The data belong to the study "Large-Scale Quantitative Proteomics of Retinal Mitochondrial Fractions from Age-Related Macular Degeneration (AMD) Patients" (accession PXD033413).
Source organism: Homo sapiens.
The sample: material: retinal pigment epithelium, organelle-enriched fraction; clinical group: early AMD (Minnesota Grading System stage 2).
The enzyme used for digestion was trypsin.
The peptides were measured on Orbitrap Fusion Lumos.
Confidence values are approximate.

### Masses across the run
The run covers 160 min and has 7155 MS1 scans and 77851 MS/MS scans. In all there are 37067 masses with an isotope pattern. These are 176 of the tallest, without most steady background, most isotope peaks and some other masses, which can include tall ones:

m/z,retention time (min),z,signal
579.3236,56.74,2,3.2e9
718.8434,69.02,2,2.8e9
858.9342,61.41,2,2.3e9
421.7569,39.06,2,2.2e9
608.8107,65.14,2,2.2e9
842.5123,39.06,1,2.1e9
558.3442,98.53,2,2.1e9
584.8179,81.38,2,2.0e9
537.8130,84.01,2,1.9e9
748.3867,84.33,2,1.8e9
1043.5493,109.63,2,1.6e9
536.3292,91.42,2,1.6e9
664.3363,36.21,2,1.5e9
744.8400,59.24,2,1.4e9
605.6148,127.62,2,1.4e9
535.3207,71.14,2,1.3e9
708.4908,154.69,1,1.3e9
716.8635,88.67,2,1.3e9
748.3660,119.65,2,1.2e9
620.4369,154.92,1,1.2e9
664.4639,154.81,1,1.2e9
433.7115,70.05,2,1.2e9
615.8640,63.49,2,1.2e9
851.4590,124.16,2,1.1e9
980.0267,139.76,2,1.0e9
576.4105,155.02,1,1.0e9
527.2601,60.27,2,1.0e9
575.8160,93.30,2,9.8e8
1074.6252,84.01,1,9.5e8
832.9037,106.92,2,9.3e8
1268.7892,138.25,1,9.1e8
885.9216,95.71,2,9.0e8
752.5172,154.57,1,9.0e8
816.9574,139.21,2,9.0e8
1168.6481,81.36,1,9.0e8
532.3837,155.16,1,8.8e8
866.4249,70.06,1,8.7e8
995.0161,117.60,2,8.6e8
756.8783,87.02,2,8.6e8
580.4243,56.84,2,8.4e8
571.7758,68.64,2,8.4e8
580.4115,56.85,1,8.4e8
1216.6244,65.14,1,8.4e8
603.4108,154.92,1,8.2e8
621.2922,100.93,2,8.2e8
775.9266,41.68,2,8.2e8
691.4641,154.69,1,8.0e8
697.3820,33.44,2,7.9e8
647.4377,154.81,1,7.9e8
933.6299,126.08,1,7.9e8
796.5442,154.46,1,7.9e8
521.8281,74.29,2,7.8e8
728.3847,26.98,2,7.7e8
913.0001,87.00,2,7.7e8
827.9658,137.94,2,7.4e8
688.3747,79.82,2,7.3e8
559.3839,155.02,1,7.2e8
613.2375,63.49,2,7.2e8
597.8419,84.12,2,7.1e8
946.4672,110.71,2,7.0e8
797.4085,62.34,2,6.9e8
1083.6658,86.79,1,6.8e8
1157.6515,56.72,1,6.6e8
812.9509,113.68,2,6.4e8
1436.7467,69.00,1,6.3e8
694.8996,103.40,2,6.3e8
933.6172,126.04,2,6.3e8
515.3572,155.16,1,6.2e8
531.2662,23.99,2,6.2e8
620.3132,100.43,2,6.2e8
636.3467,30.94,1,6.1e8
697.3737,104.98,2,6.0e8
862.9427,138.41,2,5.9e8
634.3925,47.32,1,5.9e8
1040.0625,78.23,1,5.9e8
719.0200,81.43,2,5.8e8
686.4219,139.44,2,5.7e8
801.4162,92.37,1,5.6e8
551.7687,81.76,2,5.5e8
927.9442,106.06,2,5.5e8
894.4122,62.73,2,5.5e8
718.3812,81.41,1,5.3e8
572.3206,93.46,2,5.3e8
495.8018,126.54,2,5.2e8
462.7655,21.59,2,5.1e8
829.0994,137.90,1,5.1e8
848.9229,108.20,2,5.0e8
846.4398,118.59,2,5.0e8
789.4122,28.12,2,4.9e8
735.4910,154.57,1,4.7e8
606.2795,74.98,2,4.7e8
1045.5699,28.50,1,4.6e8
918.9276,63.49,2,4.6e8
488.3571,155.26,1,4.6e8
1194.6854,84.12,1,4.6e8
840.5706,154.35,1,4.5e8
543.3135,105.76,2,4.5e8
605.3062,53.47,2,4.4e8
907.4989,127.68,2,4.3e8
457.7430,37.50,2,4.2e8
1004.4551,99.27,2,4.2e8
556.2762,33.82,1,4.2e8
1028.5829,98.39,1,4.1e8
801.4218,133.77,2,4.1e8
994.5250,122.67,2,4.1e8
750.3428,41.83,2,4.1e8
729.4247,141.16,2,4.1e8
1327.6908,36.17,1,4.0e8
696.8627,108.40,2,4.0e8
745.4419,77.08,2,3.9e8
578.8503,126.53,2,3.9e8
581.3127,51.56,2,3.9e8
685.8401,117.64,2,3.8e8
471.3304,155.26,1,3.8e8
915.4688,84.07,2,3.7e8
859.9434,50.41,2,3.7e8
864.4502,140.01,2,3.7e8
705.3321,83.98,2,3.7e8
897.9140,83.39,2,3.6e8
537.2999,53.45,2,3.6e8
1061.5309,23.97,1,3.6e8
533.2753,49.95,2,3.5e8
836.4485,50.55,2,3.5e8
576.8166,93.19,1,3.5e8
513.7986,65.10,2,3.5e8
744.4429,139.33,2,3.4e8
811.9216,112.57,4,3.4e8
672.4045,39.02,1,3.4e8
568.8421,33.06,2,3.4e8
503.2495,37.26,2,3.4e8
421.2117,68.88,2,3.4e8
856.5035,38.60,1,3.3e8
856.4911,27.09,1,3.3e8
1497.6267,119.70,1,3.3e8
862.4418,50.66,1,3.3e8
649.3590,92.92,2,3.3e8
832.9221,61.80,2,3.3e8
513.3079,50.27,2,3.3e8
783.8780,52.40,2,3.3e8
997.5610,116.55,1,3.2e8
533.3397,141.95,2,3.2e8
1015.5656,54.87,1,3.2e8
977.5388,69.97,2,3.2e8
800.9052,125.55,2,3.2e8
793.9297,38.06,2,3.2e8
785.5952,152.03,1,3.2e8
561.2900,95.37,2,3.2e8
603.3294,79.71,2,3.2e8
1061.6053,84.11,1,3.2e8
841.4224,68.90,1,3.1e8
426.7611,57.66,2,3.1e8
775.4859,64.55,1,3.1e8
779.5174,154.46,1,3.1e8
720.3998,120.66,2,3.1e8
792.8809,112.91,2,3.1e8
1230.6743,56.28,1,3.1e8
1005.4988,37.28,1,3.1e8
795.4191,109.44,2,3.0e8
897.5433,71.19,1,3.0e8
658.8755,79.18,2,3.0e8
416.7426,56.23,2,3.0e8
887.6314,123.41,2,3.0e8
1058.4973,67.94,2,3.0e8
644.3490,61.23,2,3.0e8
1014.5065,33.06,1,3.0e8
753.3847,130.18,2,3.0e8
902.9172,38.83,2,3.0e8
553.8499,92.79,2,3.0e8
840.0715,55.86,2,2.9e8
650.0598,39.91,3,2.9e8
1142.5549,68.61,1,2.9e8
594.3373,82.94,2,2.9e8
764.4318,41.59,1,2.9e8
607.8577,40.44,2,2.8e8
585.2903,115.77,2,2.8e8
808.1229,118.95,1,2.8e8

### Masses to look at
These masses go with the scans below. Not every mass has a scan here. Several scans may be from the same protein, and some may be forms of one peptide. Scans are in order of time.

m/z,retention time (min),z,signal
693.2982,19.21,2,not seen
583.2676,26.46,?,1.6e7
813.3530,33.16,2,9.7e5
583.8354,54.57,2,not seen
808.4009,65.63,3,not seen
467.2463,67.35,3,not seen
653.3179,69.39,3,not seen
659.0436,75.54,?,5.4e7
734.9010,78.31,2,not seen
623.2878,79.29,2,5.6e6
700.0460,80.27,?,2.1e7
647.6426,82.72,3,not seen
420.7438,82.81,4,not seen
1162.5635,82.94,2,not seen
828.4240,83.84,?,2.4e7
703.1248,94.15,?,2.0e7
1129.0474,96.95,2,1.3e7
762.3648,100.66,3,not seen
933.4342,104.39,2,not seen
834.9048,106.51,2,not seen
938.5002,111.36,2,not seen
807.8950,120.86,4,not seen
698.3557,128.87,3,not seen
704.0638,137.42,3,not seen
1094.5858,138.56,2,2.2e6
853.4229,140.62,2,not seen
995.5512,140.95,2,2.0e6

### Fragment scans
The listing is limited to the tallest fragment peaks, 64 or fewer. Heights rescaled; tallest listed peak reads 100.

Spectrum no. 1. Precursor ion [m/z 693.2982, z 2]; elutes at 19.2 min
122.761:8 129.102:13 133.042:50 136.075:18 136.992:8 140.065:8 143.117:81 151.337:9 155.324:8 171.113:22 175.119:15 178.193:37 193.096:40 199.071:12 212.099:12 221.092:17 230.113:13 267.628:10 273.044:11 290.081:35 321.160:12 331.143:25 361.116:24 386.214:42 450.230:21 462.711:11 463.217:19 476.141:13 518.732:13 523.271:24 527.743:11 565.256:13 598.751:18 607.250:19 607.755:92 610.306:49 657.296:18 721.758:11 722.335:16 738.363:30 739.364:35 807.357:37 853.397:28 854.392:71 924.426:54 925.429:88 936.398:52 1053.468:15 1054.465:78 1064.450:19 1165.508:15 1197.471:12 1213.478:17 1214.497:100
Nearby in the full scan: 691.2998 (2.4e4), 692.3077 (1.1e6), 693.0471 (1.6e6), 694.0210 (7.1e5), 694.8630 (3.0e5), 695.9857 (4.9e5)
Sequences that fit:
1. GYTQENQDTSSR - 99%
Source protein: E3 ubiquitin-protein ligase TRIM38 (TRIM38, O00635)
Labelled peaks:
136.08 → immonium Y
175.12 → y1
193.10 → a2
221.09 → b2
450.23 → y4
565.26 → y5
807.36 → y7
936.40 → y8
1064.45 → y9
1165.51 → y10
Another precursor seems to contribute: AVC[Carbamidomethyl]EADQSHGGPR/2 at m/z 692.31, with b2 171.11, b3 331.14, y4 386.21, y5 523.27, y6 610.31, y7 738.36, y9 924.43, y10 1053.47

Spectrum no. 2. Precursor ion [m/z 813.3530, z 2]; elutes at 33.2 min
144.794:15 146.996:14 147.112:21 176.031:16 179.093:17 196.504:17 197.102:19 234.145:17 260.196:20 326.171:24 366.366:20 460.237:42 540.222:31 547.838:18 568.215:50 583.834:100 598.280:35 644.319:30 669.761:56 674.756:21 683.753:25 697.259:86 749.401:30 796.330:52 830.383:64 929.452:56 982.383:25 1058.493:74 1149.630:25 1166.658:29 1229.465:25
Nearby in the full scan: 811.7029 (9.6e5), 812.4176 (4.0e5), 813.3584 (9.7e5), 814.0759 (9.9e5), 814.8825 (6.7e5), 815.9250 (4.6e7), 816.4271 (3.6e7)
Sequences that fit:
1. C[Pyro-carbamidomethyl]TVSHEVADC[Carbamidomethyl]SHLK - 70%
Source protein: Toll-like receptor 3 (TLR3, O15455), if the peptide is right
Labelled peaks:
147.11 → y1
260.20 → y2
540.22 → a5
568.22 → b5
598.28 → y10^2
644.32 → y5
674.76 → b12-18^2
683.75 → b12^2
697.26 → b6
796.33 → b7
830.38 → y7
929.45 → y8
982.38 → b9
1058.49 → y9
1229.47 → b11

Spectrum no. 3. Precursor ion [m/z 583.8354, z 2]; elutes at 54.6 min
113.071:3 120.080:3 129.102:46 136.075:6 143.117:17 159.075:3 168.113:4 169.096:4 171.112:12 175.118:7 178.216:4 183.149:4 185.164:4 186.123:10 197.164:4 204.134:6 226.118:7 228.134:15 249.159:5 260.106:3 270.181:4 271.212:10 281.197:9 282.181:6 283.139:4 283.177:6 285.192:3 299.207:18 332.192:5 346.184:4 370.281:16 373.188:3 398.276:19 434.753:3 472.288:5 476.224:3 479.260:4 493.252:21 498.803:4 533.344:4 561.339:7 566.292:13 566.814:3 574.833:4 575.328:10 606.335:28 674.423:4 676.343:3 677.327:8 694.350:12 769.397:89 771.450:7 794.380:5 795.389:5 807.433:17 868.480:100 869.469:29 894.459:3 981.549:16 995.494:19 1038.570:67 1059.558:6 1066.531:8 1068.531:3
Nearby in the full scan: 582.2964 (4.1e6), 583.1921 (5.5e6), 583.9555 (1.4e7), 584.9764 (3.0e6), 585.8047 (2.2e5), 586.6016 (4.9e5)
Sequences that fit:
1. KGIVYIFNGR - 99%
Source protein: Integrin alpha-V (ITGAV, P06756)
Labelled peaks:
120.08 → immonium F
136.08 → immonium Y
168.11 → b2-18
169.10 → b2-17
175.12 → y1
186.12 → b2
270.18 → int. GIV
271.21 → a3
281.20 → b3-18
282.18 → b3-17
299.21 → b3
346.18 → y3
370.28 → a4
398.28 → b4
476.22 → y4-17
493.25 → y4
533.34 → a5
561.34 → b5
574.83 → parent-18^2
575.33 → parent-17^2
606.34 → y5
674.42 → b6
769.40 → y6
981.55 → y8
1038.57 → y9
Another precursor seems to contribute: VAGMLQSFQGK/2 at m/z 583.30, with b2 171.11, y2 204.13, b3 228.13, y3 332.19, y4 479.26, y5 566.29, y6 694.35, y7 807.43, y9 995.49, y10 1066.53

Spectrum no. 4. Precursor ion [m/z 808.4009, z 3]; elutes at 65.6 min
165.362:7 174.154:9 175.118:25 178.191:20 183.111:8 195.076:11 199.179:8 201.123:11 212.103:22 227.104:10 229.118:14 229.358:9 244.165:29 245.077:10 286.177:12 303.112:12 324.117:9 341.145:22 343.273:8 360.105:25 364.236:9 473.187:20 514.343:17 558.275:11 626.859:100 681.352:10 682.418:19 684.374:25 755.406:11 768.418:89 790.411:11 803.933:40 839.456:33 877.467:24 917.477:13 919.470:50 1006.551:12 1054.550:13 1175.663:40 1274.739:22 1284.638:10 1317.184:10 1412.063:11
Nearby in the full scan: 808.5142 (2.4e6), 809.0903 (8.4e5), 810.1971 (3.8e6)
Sequences that fit:
1. LDEDLC[Carbamidomethyl]AAPAN[Deamidated]GGNVSRPPVTLR - 90%
Source protein: Poly(rC)-binding protein 4 (PCBP4, P57723)
Labelled peaks:
175.12 → y1
201.12 → a2
229.12 → b2
245.08 → int. DE
303.11 → int. C[Carbamidomethyl]AA
341.15 → int. PAN[Deamidated]G
360.11 → int. DED
473.19 → b4
626.86 → y12^2
682.42 → y6
684.37 → y13^2
768.42 → y15^2
803.93 → y16^2
839.46 → y17^2
919.47 → y18^2

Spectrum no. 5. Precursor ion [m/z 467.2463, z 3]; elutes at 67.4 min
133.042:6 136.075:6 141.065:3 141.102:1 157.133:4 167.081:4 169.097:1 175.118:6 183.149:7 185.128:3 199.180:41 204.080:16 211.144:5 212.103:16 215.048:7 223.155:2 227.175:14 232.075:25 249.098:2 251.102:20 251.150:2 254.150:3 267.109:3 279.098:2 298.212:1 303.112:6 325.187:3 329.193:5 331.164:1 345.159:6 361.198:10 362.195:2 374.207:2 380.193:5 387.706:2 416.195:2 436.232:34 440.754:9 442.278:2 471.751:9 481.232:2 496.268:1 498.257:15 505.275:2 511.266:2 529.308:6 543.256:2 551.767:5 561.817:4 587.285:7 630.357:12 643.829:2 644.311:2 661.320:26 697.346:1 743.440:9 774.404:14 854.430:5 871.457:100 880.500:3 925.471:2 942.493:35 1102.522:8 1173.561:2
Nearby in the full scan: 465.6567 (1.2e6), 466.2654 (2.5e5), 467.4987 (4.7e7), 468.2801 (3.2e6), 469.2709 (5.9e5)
Sequences that fit:
1. ILAC[Carbamidomethyl]APLYHWR - 99%
Source protein: Integrin alpha-V (ITGAV, P06756)
Labelled peaks:
133.04 → immonium C(cam)
136.08 → immonium Y
141.10 → int. AP-28
157.13 → int. LA-28
169.10 → int. AP
175.12 → y1
183.15 → int. PL-28
185.13 → int. LA
199.18 → a2
204.08 → int. AC[Carbamidomethyl]-28
211.14 → int. PL
227.18 → b2
232.08 → int. AC[Carbamidomethyl]
298.21 → b3
303.11 → int. AC[Carbamidomethyl]A
331.16 → y4^2
345.16 → int. LAC[Carbamidomethyl]
361.20 → y2
374.21 → int. PLY
387.71 → y5^2
416.20 → int. LAC[Carbamidomethyl]A
436.23 → y6^2
471.75 → y7^2
481.23 → y3-17
498.26 → y3
511.27 → b5-18
543.26 → y8-17^2
551.77 → y8^2
587.29 → y9^2
643.83 → y10^2
661.32 → y4
697.35 → int. PLYHW
774.40 → y5
854.43 → y6-17
871.46 → y6
925.47 → y7-17
942.49 → y7
1102.52 → y8
1173.56 → y9

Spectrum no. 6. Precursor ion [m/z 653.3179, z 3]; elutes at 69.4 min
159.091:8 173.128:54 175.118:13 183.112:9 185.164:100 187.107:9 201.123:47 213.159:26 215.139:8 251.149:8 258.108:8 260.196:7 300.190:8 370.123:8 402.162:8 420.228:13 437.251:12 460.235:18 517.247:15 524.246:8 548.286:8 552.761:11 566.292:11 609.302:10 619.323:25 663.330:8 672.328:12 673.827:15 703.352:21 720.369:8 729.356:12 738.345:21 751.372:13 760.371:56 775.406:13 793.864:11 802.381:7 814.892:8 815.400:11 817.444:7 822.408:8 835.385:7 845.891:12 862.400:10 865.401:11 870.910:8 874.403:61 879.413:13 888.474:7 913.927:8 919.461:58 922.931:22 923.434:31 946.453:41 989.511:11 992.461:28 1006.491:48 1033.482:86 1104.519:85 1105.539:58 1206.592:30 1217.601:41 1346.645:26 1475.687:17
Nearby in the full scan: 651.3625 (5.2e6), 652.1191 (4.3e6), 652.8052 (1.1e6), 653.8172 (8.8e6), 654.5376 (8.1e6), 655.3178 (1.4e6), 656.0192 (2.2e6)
Sequences that fit:
1. LSEGDIHTLGC[Carbamidomethyl]GVAQC[Carbamidomethyl]LK - 99%
Source protein: Integrin alpha-V (ITGAV, P06756)
Labelled peaks:
173.13 → a2
183.11 → b2-18
201.12 → b2
260.20 → y2
420.23 → y3
548.29 → y4
619.32 → y5
663.33 → y12-18^2
672.33 → y12^2
720.37 → y13-17^2
775.41 → y7
814.89 → y15^2
815.40 → y15^2 iso1
835.39 → b8-18
870.91 → y16-17^2
879.41 → y16^2
913.93 → y17-18^2
922.93 → y17^2
923.43 → y17^2 iso1
992.46 → y9
1105.54 → y10
1206.59 → y11

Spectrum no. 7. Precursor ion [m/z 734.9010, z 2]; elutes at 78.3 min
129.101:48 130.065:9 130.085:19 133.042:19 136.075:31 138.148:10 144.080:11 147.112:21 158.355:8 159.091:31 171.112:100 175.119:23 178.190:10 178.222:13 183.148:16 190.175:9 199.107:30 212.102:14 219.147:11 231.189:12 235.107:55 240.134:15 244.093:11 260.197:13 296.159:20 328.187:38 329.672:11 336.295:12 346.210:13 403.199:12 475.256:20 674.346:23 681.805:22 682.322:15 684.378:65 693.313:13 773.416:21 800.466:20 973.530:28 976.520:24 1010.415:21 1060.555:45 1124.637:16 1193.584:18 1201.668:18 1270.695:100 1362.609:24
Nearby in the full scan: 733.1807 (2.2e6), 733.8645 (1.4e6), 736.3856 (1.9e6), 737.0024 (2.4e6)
Sequences that fit:
1. TPPLSSLVEQAAQK - 99%
Source protein: Zinc finger FYVE domain-containing protein 26 (ZFYVE26, Q68DK2)
Labelled peaks:
129.10 → y1-18
130.09 → y1-17
147.11 → y1
171.11 → a2
199.11 → b2
296.16 → b3
346.21 → y3
674.35 → y6
684.38 → y13^2
773.42 → y7
973.53 → y9
1060.56 → y10
1270.70 → y12

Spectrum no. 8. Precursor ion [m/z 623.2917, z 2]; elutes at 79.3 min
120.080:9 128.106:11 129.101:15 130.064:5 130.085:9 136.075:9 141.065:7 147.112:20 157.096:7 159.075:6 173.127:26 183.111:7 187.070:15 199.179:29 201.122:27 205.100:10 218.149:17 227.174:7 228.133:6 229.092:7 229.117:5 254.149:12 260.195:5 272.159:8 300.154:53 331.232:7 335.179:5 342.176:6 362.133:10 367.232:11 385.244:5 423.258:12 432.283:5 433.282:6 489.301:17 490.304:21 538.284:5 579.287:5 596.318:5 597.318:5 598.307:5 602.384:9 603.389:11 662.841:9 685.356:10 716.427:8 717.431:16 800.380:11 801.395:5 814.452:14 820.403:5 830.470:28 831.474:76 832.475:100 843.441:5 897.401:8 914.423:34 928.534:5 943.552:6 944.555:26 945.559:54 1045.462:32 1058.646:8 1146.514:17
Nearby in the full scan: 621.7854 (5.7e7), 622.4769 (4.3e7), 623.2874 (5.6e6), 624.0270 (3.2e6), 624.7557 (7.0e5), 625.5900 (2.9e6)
Sequences that fit:
1. VTMNDFDYLK - 99%
Source protein: RAC-beta serine/threonine-protein kinase (AKT2, P31751)
Labelled peaks:
120.08 → immonium F
129.10 → y1-18
130.09 → y1-17
136.08 → immonium Y
147.11 → y1
173.13 → a2
183.11 → b2-18
201.12 → b2
260.20 → y2
423.26 → y3
538.28 → y4
685.36 → y5
800.38 → y6
897.40 → y7-17
914.42 → y7
1045.46 → y8
1146.51 → y9
Another precursor seems to contribute: ADLINNLGTIAK/2 at m/z 621.85, with b2 187.07, y2 218.15, b3 300.15, y3 331.23, y4 432.28, y5 489.30, y6 602.38, y7 716.43, y8 830.47, y9 943.55

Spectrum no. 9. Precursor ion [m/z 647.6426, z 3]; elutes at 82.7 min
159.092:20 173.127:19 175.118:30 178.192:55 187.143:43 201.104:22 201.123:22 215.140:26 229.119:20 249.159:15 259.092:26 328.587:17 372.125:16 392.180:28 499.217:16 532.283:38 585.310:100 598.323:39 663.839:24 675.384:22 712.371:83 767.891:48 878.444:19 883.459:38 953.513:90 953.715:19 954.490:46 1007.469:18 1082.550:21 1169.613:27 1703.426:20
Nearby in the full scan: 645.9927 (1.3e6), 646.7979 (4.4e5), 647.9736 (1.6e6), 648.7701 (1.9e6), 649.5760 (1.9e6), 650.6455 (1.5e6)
Sequences that fit:
1. EEMQPMLQAHLDELTR - 99%
Source protein: Roundabout homolog 2 (ROBO2, Q9HCK4)
Labelled peaks:
175.12 → y1
259.09 → b2
372.13 → b3-18
598.32 → y10^2
663.84 → y11^2
712.37 → y12^2
767.89 → y13-17^2
883.46 → y7
954.49 → y8
1082.55 → y9

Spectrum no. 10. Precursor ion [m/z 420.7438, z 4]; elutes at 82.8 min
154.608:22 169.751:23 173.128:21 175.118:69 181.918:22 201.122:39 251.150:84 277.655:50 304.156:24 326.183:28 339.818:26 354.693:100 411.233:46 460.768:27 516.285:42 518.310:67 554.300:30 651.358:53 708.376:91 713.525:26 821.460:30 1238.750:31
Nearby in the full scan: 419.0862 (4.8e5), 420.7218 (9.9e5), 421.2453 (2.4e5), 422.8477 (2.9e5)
Sequences that fit:
1. LHPGLLEVLGPHLER - 99%
Source protein: Torsin-3A (TOR3A, Q9H497)
Labelled peaks:
175.12 → y1
251.15 → b2
277.66 → y4^2
304.16 → y2
326.18 → y5^2
354.69 → y6^2
411.23 → y7^2
460.77 → y8^2
516.29 → y9-18^2
518.31 → b5
554.30 → y4
651.36 → y5
708.38 → y6
821.46 → y7

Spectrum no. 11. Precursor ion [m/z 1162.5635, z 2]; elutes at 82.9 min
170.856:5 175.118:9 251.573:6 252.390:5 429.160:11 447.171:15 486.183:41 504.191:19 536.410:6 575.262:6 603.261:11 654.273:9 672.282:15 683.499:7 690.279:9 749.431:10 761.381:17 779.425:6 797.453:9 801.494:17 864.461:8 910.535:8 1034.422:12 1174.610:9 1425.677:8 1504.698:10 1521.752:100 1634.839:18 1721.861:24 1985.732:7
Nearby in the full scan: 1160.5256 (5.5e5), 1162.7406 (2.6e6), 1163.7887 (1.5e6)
Sequences that fit:
1. [Acetyl]-STDTGVSLPSYEEDQGSKLIR - 90%
Source protein: HIG1 domain family member 1A, mitochondrial (HIGD1A, Q9Y241)
Labelled peaks:
175.12 → y1
429.16 → b4-18
447.17 → b4
486.18 → b5-18
504.19 → b5
603.26 → b6
672.28 → b7-18
761.38 → y13^2
801.49 → y7
1174.61 → y10
1521.75 → y13
1634.84 → y14
1721.86 → y15

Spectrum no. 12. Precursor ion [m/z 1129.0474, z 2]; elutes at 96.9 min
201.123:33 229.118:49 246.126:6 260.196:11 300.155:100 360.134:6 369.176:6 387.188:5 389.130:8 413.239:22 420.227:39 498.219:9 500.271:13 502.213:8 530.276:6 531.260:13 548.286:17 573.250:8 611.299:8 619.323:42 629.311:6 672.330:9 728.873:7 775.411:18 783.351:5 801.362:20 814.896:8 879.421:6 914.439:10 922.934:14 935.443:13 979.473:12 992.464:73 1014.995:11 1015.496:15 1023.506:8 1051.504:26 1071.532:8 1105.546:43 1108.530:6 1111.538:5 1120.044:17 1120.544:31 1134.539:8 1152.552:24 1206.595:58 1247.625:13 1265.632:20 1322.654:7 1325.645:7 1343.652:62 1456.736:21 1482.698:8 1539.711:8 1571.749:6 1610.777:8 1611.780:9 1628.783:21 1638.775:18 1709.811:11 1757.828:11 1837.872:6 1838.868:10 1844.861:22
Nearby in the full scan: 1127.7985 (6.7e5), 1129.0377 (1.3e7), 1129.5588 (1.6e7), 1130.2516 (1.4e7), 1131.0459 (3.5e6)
Against scan 6, the neutral mass is about 299.15 Da heavier. Recurring here: that scan's y7, y9, y10, y11, y12^2, y15^2, y16^2 and y17^2. Shifted by that mass: scan 6's b2 to 500.27 (b5 here).
Sequences that fit:
1. DLALSEGDIHTLGC[Carbamidomethyl]GVAQC[Carbamidomethyl]LK - 99%
Source protein: Integrin alpha-V (ITGAV, P06756)
Labelled peaks:
201.12 → a2
229.12 → b2
260.20 → y2
300.16 → b3
360.13 → int. AQC[Carbamidomethyl]
387.19 → int. LSEG
389.13 → int. SEGD
413.24 → b4
420.23 → y3
500.27 → b5
530.28 → y4-18
531.26 → y4-17
548.29 → y4
611.30 → b6-18
619.32 → y5
629.31 → b6
672.33 → y12^2
728.87 → y13^2
775.41 → y7
783.35 → b8-18
801.36 → b8
814.90 → y15^2
879.42 → y16^2
914.44 → b9
922.93 → y17^2
935.44 → y8
979.47 → y18^2
992.46 → y9
1015.00 → y19^2
1015.50 → y19^2 iso1
1023.51 → a10
1051.50 → b10
1071.53 → y20^2
1105.55 → y10
1120.04 → parent-18^2
1120.54 → parent-17^2
1134.54 → b11-18
1152.55 → b11
1206.60 → y11
1247.63 → b12-18
1265.63 → b12
1322.65 → b13
1325.65 → y12-18
1343.65 → y12
1456.74 → y13
1482.70 → b14
1539.71 → b15
1610.78 → y15-18
1611.78 → y15-18 iso1
1628.78 → y15
1638.78 → b16
1709.81 → b17
1757.83 → y16
1837.87 → b18
1838.87 → b18 iso1
1844.86 → y17

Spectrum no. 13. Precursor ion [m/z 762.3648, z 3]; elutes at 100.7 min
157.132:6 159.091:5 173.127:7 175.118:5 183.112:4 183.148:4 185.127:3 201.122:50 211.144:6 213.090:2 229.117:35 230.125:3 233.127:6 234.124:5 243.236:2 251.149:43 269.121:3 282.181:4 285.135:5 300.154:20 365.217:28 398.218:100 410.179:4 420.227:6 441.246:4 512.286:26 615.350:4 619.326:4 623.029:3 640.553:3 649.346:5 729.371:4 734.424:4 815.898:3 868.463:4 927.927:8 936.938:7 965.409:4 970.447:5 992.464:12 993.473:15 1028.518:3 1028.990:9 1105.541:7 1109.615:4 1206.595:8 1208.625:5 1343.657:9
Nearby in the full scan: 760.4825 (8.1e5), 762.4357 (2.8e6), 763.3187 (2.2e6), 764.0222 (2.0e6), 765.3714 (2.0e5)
Sequences that fit:
1. DLALS[Formyl]EGDIHTLGC[Carbamidomethyl]GVAQC[Carbamidomethyl]LK - 35%
Source protein: Integrin alpha-V (ITGAV, P06756), if the peptide is right
Labelled peaks:
201.12 → a2
229.12 → b2
300.15 → b3
420.23 → y3
619.33 → y5
927.93 → y17-18^2
936.94 → y17^2
992.46 → y9
993.47 → y18^2
1028.99 → y19^2
1105.54 → y10
1206.60 → y11
1343.66 → y12

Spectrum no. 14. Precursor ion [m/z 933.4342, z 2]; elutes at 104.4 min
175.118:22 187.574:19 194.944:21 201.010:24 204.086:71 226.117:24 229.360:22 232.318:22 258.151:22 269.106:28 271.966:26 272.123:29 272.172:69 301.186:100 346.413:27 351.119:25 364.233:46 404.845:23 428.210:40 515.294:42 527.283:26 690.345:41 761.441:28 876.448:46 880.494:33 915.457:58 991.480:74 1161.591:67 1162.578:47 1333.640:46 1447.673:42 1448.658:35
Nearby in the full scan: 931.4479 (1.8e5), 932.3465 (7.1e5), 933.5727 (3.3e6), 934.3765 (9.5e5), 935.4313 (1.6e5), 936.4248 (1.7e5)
Sequences that fit:
1. VGDFNGDGIDDFVSGVPR - 99%
Source protein: Integrin alpha-V (ITGAV, P06756)
Labelled peaks:
175.12 → y1
272.12 → b3
272.17 → y2
515.29 → y5
761.44 → y7
876.45 → y8
991.48 → y9
1161.59 → y11
1333.64 → y13
1447.67 → y14

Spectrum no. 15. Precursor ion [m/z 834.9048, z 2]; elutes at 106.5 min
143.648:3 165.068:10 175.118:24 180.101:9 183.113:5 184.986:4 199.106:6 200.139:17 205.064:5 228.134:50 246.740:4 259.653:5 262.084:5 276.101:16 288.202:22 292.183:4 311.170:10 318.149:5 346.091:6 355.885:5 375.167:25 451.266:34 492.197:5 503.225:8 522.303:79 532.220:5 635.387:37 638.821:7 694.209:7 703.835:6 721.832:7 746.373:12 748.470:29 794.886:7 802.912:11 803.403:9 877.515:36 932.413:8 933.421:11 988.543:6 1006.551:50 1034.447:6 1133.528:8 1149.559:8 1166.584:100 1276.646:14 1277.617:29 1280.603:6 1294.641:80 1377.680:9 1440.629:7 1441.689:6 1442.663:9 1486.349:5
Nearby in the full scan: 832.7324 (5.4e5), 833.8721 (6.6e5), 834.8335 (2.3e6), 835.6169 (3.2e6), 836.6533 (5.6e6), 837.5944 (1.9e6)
Sequences that fit:
1. GGLM[Oxidation]QC[Carbamidomethyl]EELIAYLR - 99%
Source protein: Integrin alpha-V (ITGAV, P06756)
Labelled peaks:
175.12 → y1
200.14 → a3
228.13 → b3
276.10 → int. M[Oxidation]Q
288.20 → y2
311.17 → b4-64
318.15 → int. GLM[Oxidation]
375.17 → b4
451.27 → y3
503.23 → b5
522.30 → y4
635.39 → y5
638.82 → y10-18^2
748.47 → y6
877.52 → y7
988.54 → y8-18
1006.55 → y8
1149.56 → y9-17
1166.58 → y9
1276.65 → y10-18
1277.62 → y10-17
1294.64 → y10
1377.68 → y11-64
1441.69 → y11

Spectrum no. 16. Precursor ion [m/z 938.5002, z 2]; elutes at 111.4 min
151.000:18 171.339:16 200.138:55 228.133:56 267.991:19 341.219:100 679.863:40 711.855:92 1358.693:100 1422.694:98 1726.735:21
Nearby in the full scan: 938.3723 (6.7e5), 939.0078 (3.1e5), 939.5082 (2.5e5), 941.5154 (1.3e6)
Sequences that fit:
1. NLIIPPSYLTSINQM[Oxidation]R - 60%
Source protein: Diacylglycerol kinase epsilon (DGKE, P52429), if the peptide is right
Labelled peaks:
200.14 → a2
228.13 → b2
341.22 → b3
711.86 → y12^2
1422.69 → y12

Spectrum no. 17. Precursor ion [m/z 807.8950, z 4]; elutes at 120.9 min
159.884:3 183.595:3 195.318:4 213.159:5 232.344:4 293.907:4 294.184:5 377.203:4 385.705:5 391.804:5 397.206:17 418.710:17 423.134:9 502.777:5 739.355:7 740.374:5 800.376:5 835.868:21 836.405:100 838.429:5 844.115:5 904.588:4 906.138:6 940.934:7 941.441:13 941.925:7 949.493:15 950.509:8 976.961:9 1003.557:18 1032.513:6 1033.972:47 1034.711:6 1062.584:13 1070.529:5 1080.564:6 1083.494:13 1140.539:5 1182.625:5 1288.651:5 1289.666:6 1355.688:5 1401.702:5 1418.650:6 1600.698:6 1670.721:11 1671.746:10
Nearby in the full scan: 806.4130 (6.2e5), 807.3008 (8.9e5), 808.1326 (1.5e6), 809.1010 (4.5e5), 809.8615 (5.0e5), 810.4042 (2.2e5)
Sequences that fit:
1. DC[Carbamidomethyl]FIIYQGHHGDVGAPIADVILPGAAYTEK as its M+1 isotope - 45%
2. DC[Carbamidomethyl]FIIYQ[Deamidated]GHHGDVGAPIADVILPGAAYTEK - 25%
The 1 Da shift has two readings: isotope or deamidation.
Source protein: NADH-ubiquinone oxidoreductase 75 kDa subunit, mitochondrial (NDUFS1, P28331), if the peptide is right
Labelled peaks (best match):
213.16 → int. VI
377.20 → y3
397.21 → int. PIAD
418.71 → y8^2
423.13 → b3
739.36 → y7
835.87 → b15^2
836.41 → y8
940.93 → b17^2
941.44 → b17^2 iso1
949.49 → y9
950.51 → y19^2
1033.97 → b19^2
1062.58 → y10
1083.49 → b20^2
1670.72 → b15

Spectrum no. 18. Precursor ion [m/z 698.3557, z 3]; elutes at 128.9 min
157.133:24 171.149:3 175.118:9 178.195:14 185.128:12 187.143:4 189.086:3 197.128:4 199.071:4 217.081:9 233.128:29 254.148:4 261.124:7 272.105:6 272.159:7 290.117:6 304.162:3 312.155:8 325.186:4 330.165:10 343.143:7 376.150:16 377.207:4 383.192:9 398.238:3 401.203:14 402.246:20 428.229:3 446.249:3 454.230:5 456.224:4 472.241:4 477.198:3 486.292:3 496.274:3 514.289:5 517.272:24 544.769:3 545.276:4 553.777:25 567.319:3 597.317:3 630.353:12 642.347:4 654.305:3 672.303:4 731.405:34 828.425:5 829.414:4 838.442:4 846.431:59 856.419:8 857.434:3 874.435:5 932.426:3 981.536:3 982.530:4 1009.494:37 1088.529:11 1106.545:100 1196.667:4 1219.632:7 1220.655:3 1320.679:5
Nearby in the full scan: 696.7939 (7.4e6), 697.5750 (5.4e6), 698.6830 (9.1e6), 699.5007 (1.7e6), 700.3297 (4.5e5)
Sequences that fit:
1. ALSEIAGMTLPYDTLDQVR - 99%
Source protein: NADH-ubiquinone oxidoreductase 75 kDa subunit, mitochondrial (NDUFS1, P28331)
Labelled peaks:
157.13 → a2
175.12 → y1
185.13 → b2
189.09 → int. SE-28
199.07 → int. SE-18
217.08 → int. SE
233.13 → int. PY-28
254.15 → b3-18
261.12 → int. PY
272.11 → int. GMT-18
272.16 → b3
290.12 → int. GMT
312.16 → int. LSE-18
330.17 → int. LSE
376.15 → int. PYD
383.19 → b4-18
401.20 → b4
402.25 → y3
477.20 → int. PYDT
486.29 → a5
496.27 → b5-18
514.29 → b5
517.27 → y4
544.77 → y9-18^2
545.28 → y9-18^2 iso1
553.78 → y9^2
567.32 → b6-18
630.35 → y5
642.35 → b7
731.41 → y6
828.43 → y7-18
846.43 → y7
856.42 → b9-18
874.44 → b9
1009.49 → y8
1088.53 → y9-18
1106.55 → y9
1219.63 → y10
1320.68 → y11

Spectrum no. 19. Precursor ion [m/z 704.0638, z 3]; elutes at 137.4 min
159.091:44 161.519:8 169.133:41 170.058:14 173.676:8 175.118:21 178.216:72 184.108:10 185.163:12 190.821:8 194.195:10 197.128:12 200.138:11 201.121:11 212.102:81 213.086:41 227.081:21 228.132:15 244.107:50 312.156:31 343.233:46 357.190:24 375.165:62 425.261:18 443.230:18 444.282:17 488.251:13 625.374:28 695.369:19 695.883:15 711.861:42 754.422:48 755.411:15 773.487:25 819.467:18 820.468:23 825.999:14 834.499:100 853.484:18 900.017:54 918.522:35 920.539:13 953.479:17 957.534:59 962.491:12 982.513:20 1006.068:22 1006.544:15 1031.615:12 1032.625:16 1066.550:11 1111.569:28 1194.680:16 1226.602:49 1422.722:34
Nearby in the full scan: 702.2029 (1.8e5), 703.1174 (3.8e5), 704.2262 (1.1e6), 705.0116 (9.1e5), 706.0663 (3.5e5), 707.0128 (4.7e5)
Sequences that fit:
1. VPDMPVRPGQLFSATLLLR - 90%
Source protein: Transmembrane protein 132A (TMEM132A, Q24JP5)
Labelled peaks:
169.13 → a2
175.12 → y1
197.13 → b2
312.16 → b3
773.49 → y7
826.00 → y15-17^2
834.50 → y15^2
900.02 → y16^2
957.53 → y17^2
1006.07 → y18^2

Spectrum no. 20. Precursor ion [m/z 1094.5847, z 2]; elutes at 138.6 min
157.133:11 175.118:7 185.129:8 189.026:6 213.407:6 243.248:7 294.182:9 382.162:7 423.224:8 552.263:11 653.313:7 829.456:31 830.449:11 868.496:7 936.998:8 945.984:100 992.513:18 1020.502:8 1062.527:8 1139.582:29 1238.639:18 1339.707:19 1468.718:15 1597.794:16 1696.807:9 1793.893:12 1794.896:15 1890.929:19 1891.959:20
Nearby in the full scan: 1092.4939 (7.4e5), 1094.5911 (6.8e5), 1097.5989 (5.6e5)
Sequences that fit:
1. ALIPPVEETVFYPSPYPIR - 99%
Source protein: Presenilin-associated rhomboid-like protein, mitochondrial (PARL, Q9H300)
Labelled peaks:
157.13 → a2
175.12 → y1
185.13 → b2
294.18 → int. PPV
423.22 → int. PPVE
552.26 → int. PPVEE
653.31 → int. PPVEET
829.46 → y7
937.00 → y16-18^2
945.98 → y16^2
992.51 → y8
1139.58 → y9
1238.64 → y10
1339.71 → y11
1468.72 → y12
1597.79 → y13
1793.89 → y15
1794.90 → y15 iso1
1890.93 → y16

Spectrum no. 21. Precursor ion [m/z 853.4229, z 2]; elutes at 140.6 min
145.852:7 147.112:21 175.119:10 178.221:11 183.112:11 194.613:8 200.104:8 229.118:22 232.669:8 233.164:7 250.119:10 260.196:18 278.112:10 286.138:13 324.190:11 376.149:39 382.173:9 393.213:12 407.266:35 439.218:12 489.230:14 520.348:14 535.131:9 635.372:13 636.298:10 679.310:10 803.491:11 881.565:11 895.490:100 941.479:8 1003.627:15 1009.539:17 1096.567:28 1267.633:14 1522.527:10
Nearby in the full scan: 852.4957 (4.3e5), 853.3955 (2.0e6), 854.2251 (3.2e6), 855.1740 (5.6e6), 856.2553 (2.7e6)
Sequences that fit:
1. [Gln->pyro-Glu]-QVLDGNSNPYDIFLK - 99%
Source protein: Discoidin domain-containing receptor 2 (DDR2, Q16832)
Labelled peaks:
147.11 → y1
183.11 → a2
229.12 → int. LD
260.20 → y2
286.14 → int. LDG
324.19 → b3
376.15 → int. PYD
407.27 → y3
439.22 → b4
489.23 → int. PYDI
520.35 → y4
635.37 → y5
636.30 → int. PYDIF
679.31 → b7-18
895.49 → y7
1009.54 → y8
1096.57 → y9
1267.63 → y11

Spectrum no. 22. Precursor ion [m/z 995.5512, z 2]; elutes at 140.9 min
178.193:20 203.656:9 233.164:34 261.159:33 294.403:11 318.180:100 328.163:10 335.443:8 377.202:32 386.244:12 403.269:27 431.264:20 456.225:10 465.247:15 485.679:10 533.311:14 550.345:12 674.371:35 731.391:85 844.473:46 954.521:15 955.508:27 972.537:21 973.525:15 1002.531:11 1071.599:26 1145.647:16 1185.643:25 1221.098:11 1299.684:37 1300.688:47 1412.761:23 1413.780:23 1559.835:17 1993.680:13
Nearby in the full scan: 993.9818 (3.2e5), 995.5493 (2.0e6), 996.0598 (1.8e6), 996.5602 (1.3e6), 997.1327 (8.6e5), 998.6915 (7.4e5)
Sequences that fit:
1. LFGLFLNNVQLGPSLTEK - 99%
Source protein: Toll-like receptor 3 (TLR3, O15455)
Labelled peaks:
233.16 → a2
261.16 → b2
318.18 → b3
328.16 → int. NNV
377.20 → y3
403.27 → a4
431.26 → b4
465.25 → int. FGLF
674.37 → y6
731.39 → y7
844.47 → y8
954.52 → y9-18
955.51 → y9-17
972.54 → y9
1071.60 → y10
1185.64 → y11
1299.68 → y12
1300.69 → y12 iso1
1412.76 → y13
1413.78 → b13
1559.84 → y14

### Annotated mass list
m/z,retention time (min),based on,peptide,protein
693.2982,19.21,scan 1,GYTQENQDTSSR,TRIM38
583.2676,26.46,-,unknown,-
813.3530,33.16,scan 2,C[Pyro-carbamidomethyl]TVSHEVADC[Carbamidomethyl]SHLK (uncertain),"TLR3, if the peptide is right"
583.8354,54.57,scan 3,KGIVYIFNGR,ITGAV
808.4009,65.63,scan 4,LDEDLC[Carbamidomethyl]AAPAN[Deamidated]GGNVSRPPVTLR,PCBP4
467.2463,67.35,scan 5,ILAC[Carbamidomethyl]APLYHWR,ITGAV
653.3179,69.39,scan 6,LSEGDIHTLGC[Carbamidomethyl]GVAQC[Carbamidomethyl]LK,ITGAV
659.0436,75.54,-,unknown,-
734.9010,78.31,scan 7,TPPLSSLVEQAAQK,ZFYVE26
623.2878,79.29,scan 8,VTMNDFDYLK,AKT2
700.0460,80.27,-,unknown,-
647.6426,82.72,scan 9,EEMQPMLQAHLDELTR,ROBO2
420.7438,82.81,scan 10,LHPGLLEVLGPHLER,TOR3A
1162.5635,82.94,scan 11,[Acetyl]-STDTGVSLPSYEEDQGSKLIR,HIGD1A
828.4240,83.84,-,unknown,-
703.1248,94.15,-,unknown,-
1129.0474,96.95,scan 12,DLALSEGDIHTLGC[Carbamidomethyl]GVAQC[Carbamidomethyl]LK,ITGAV
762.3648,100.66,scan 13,DLALS[Formyl]EGDIHTLGC[Carbamidomethyl]GVAQC[Carbamidomethyl]LK (only a guess),"ITGAV, if the peptide is right"
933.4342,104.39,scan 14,VGDFNGDGIDDFVSGVPR,ITGAV
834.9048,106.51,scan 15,GGLM[Oxidation]QC[Carbamidomethyl]EELIAYLR,ITGAV
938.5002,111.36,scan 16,NLIIPPSYLTSINQM[Oxidation]R (uncertain),"DGKE, if the peptide is right"
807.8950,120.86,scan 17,DC[Carbamidomethyl]FIIYQGHHGDVGAPIADVILPGAAYTEK as its M+1 isotope (only a guess),"NDUFS1, if the peptide is right"
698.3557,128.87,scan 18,ALSEIAGMTLPYDTLDQVR,NDUFS1
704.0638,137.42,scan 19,VPDMPVRPGQLFSATLLLR,TMEM132A
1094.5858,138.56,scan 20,ALIPPVEETVFYPSPYPIR,PARL
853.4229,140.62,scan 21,[Gln->pyro-Glu]-QVLDGNSNPYDIFLK,DDR2
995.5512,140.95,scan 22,LFGLFLNNVQLGPSLTEK,TLR3

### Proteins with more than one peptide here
- Scans 3, 5, 6, 12, 14 and 15: 6 peptides of Integrin alpha-V (ITGAV, P06756). These scans cover residues 135-145, 258-275, 400-409, 560-573 and 891-911 of its 1048 residues. Scan 13 may belong here too.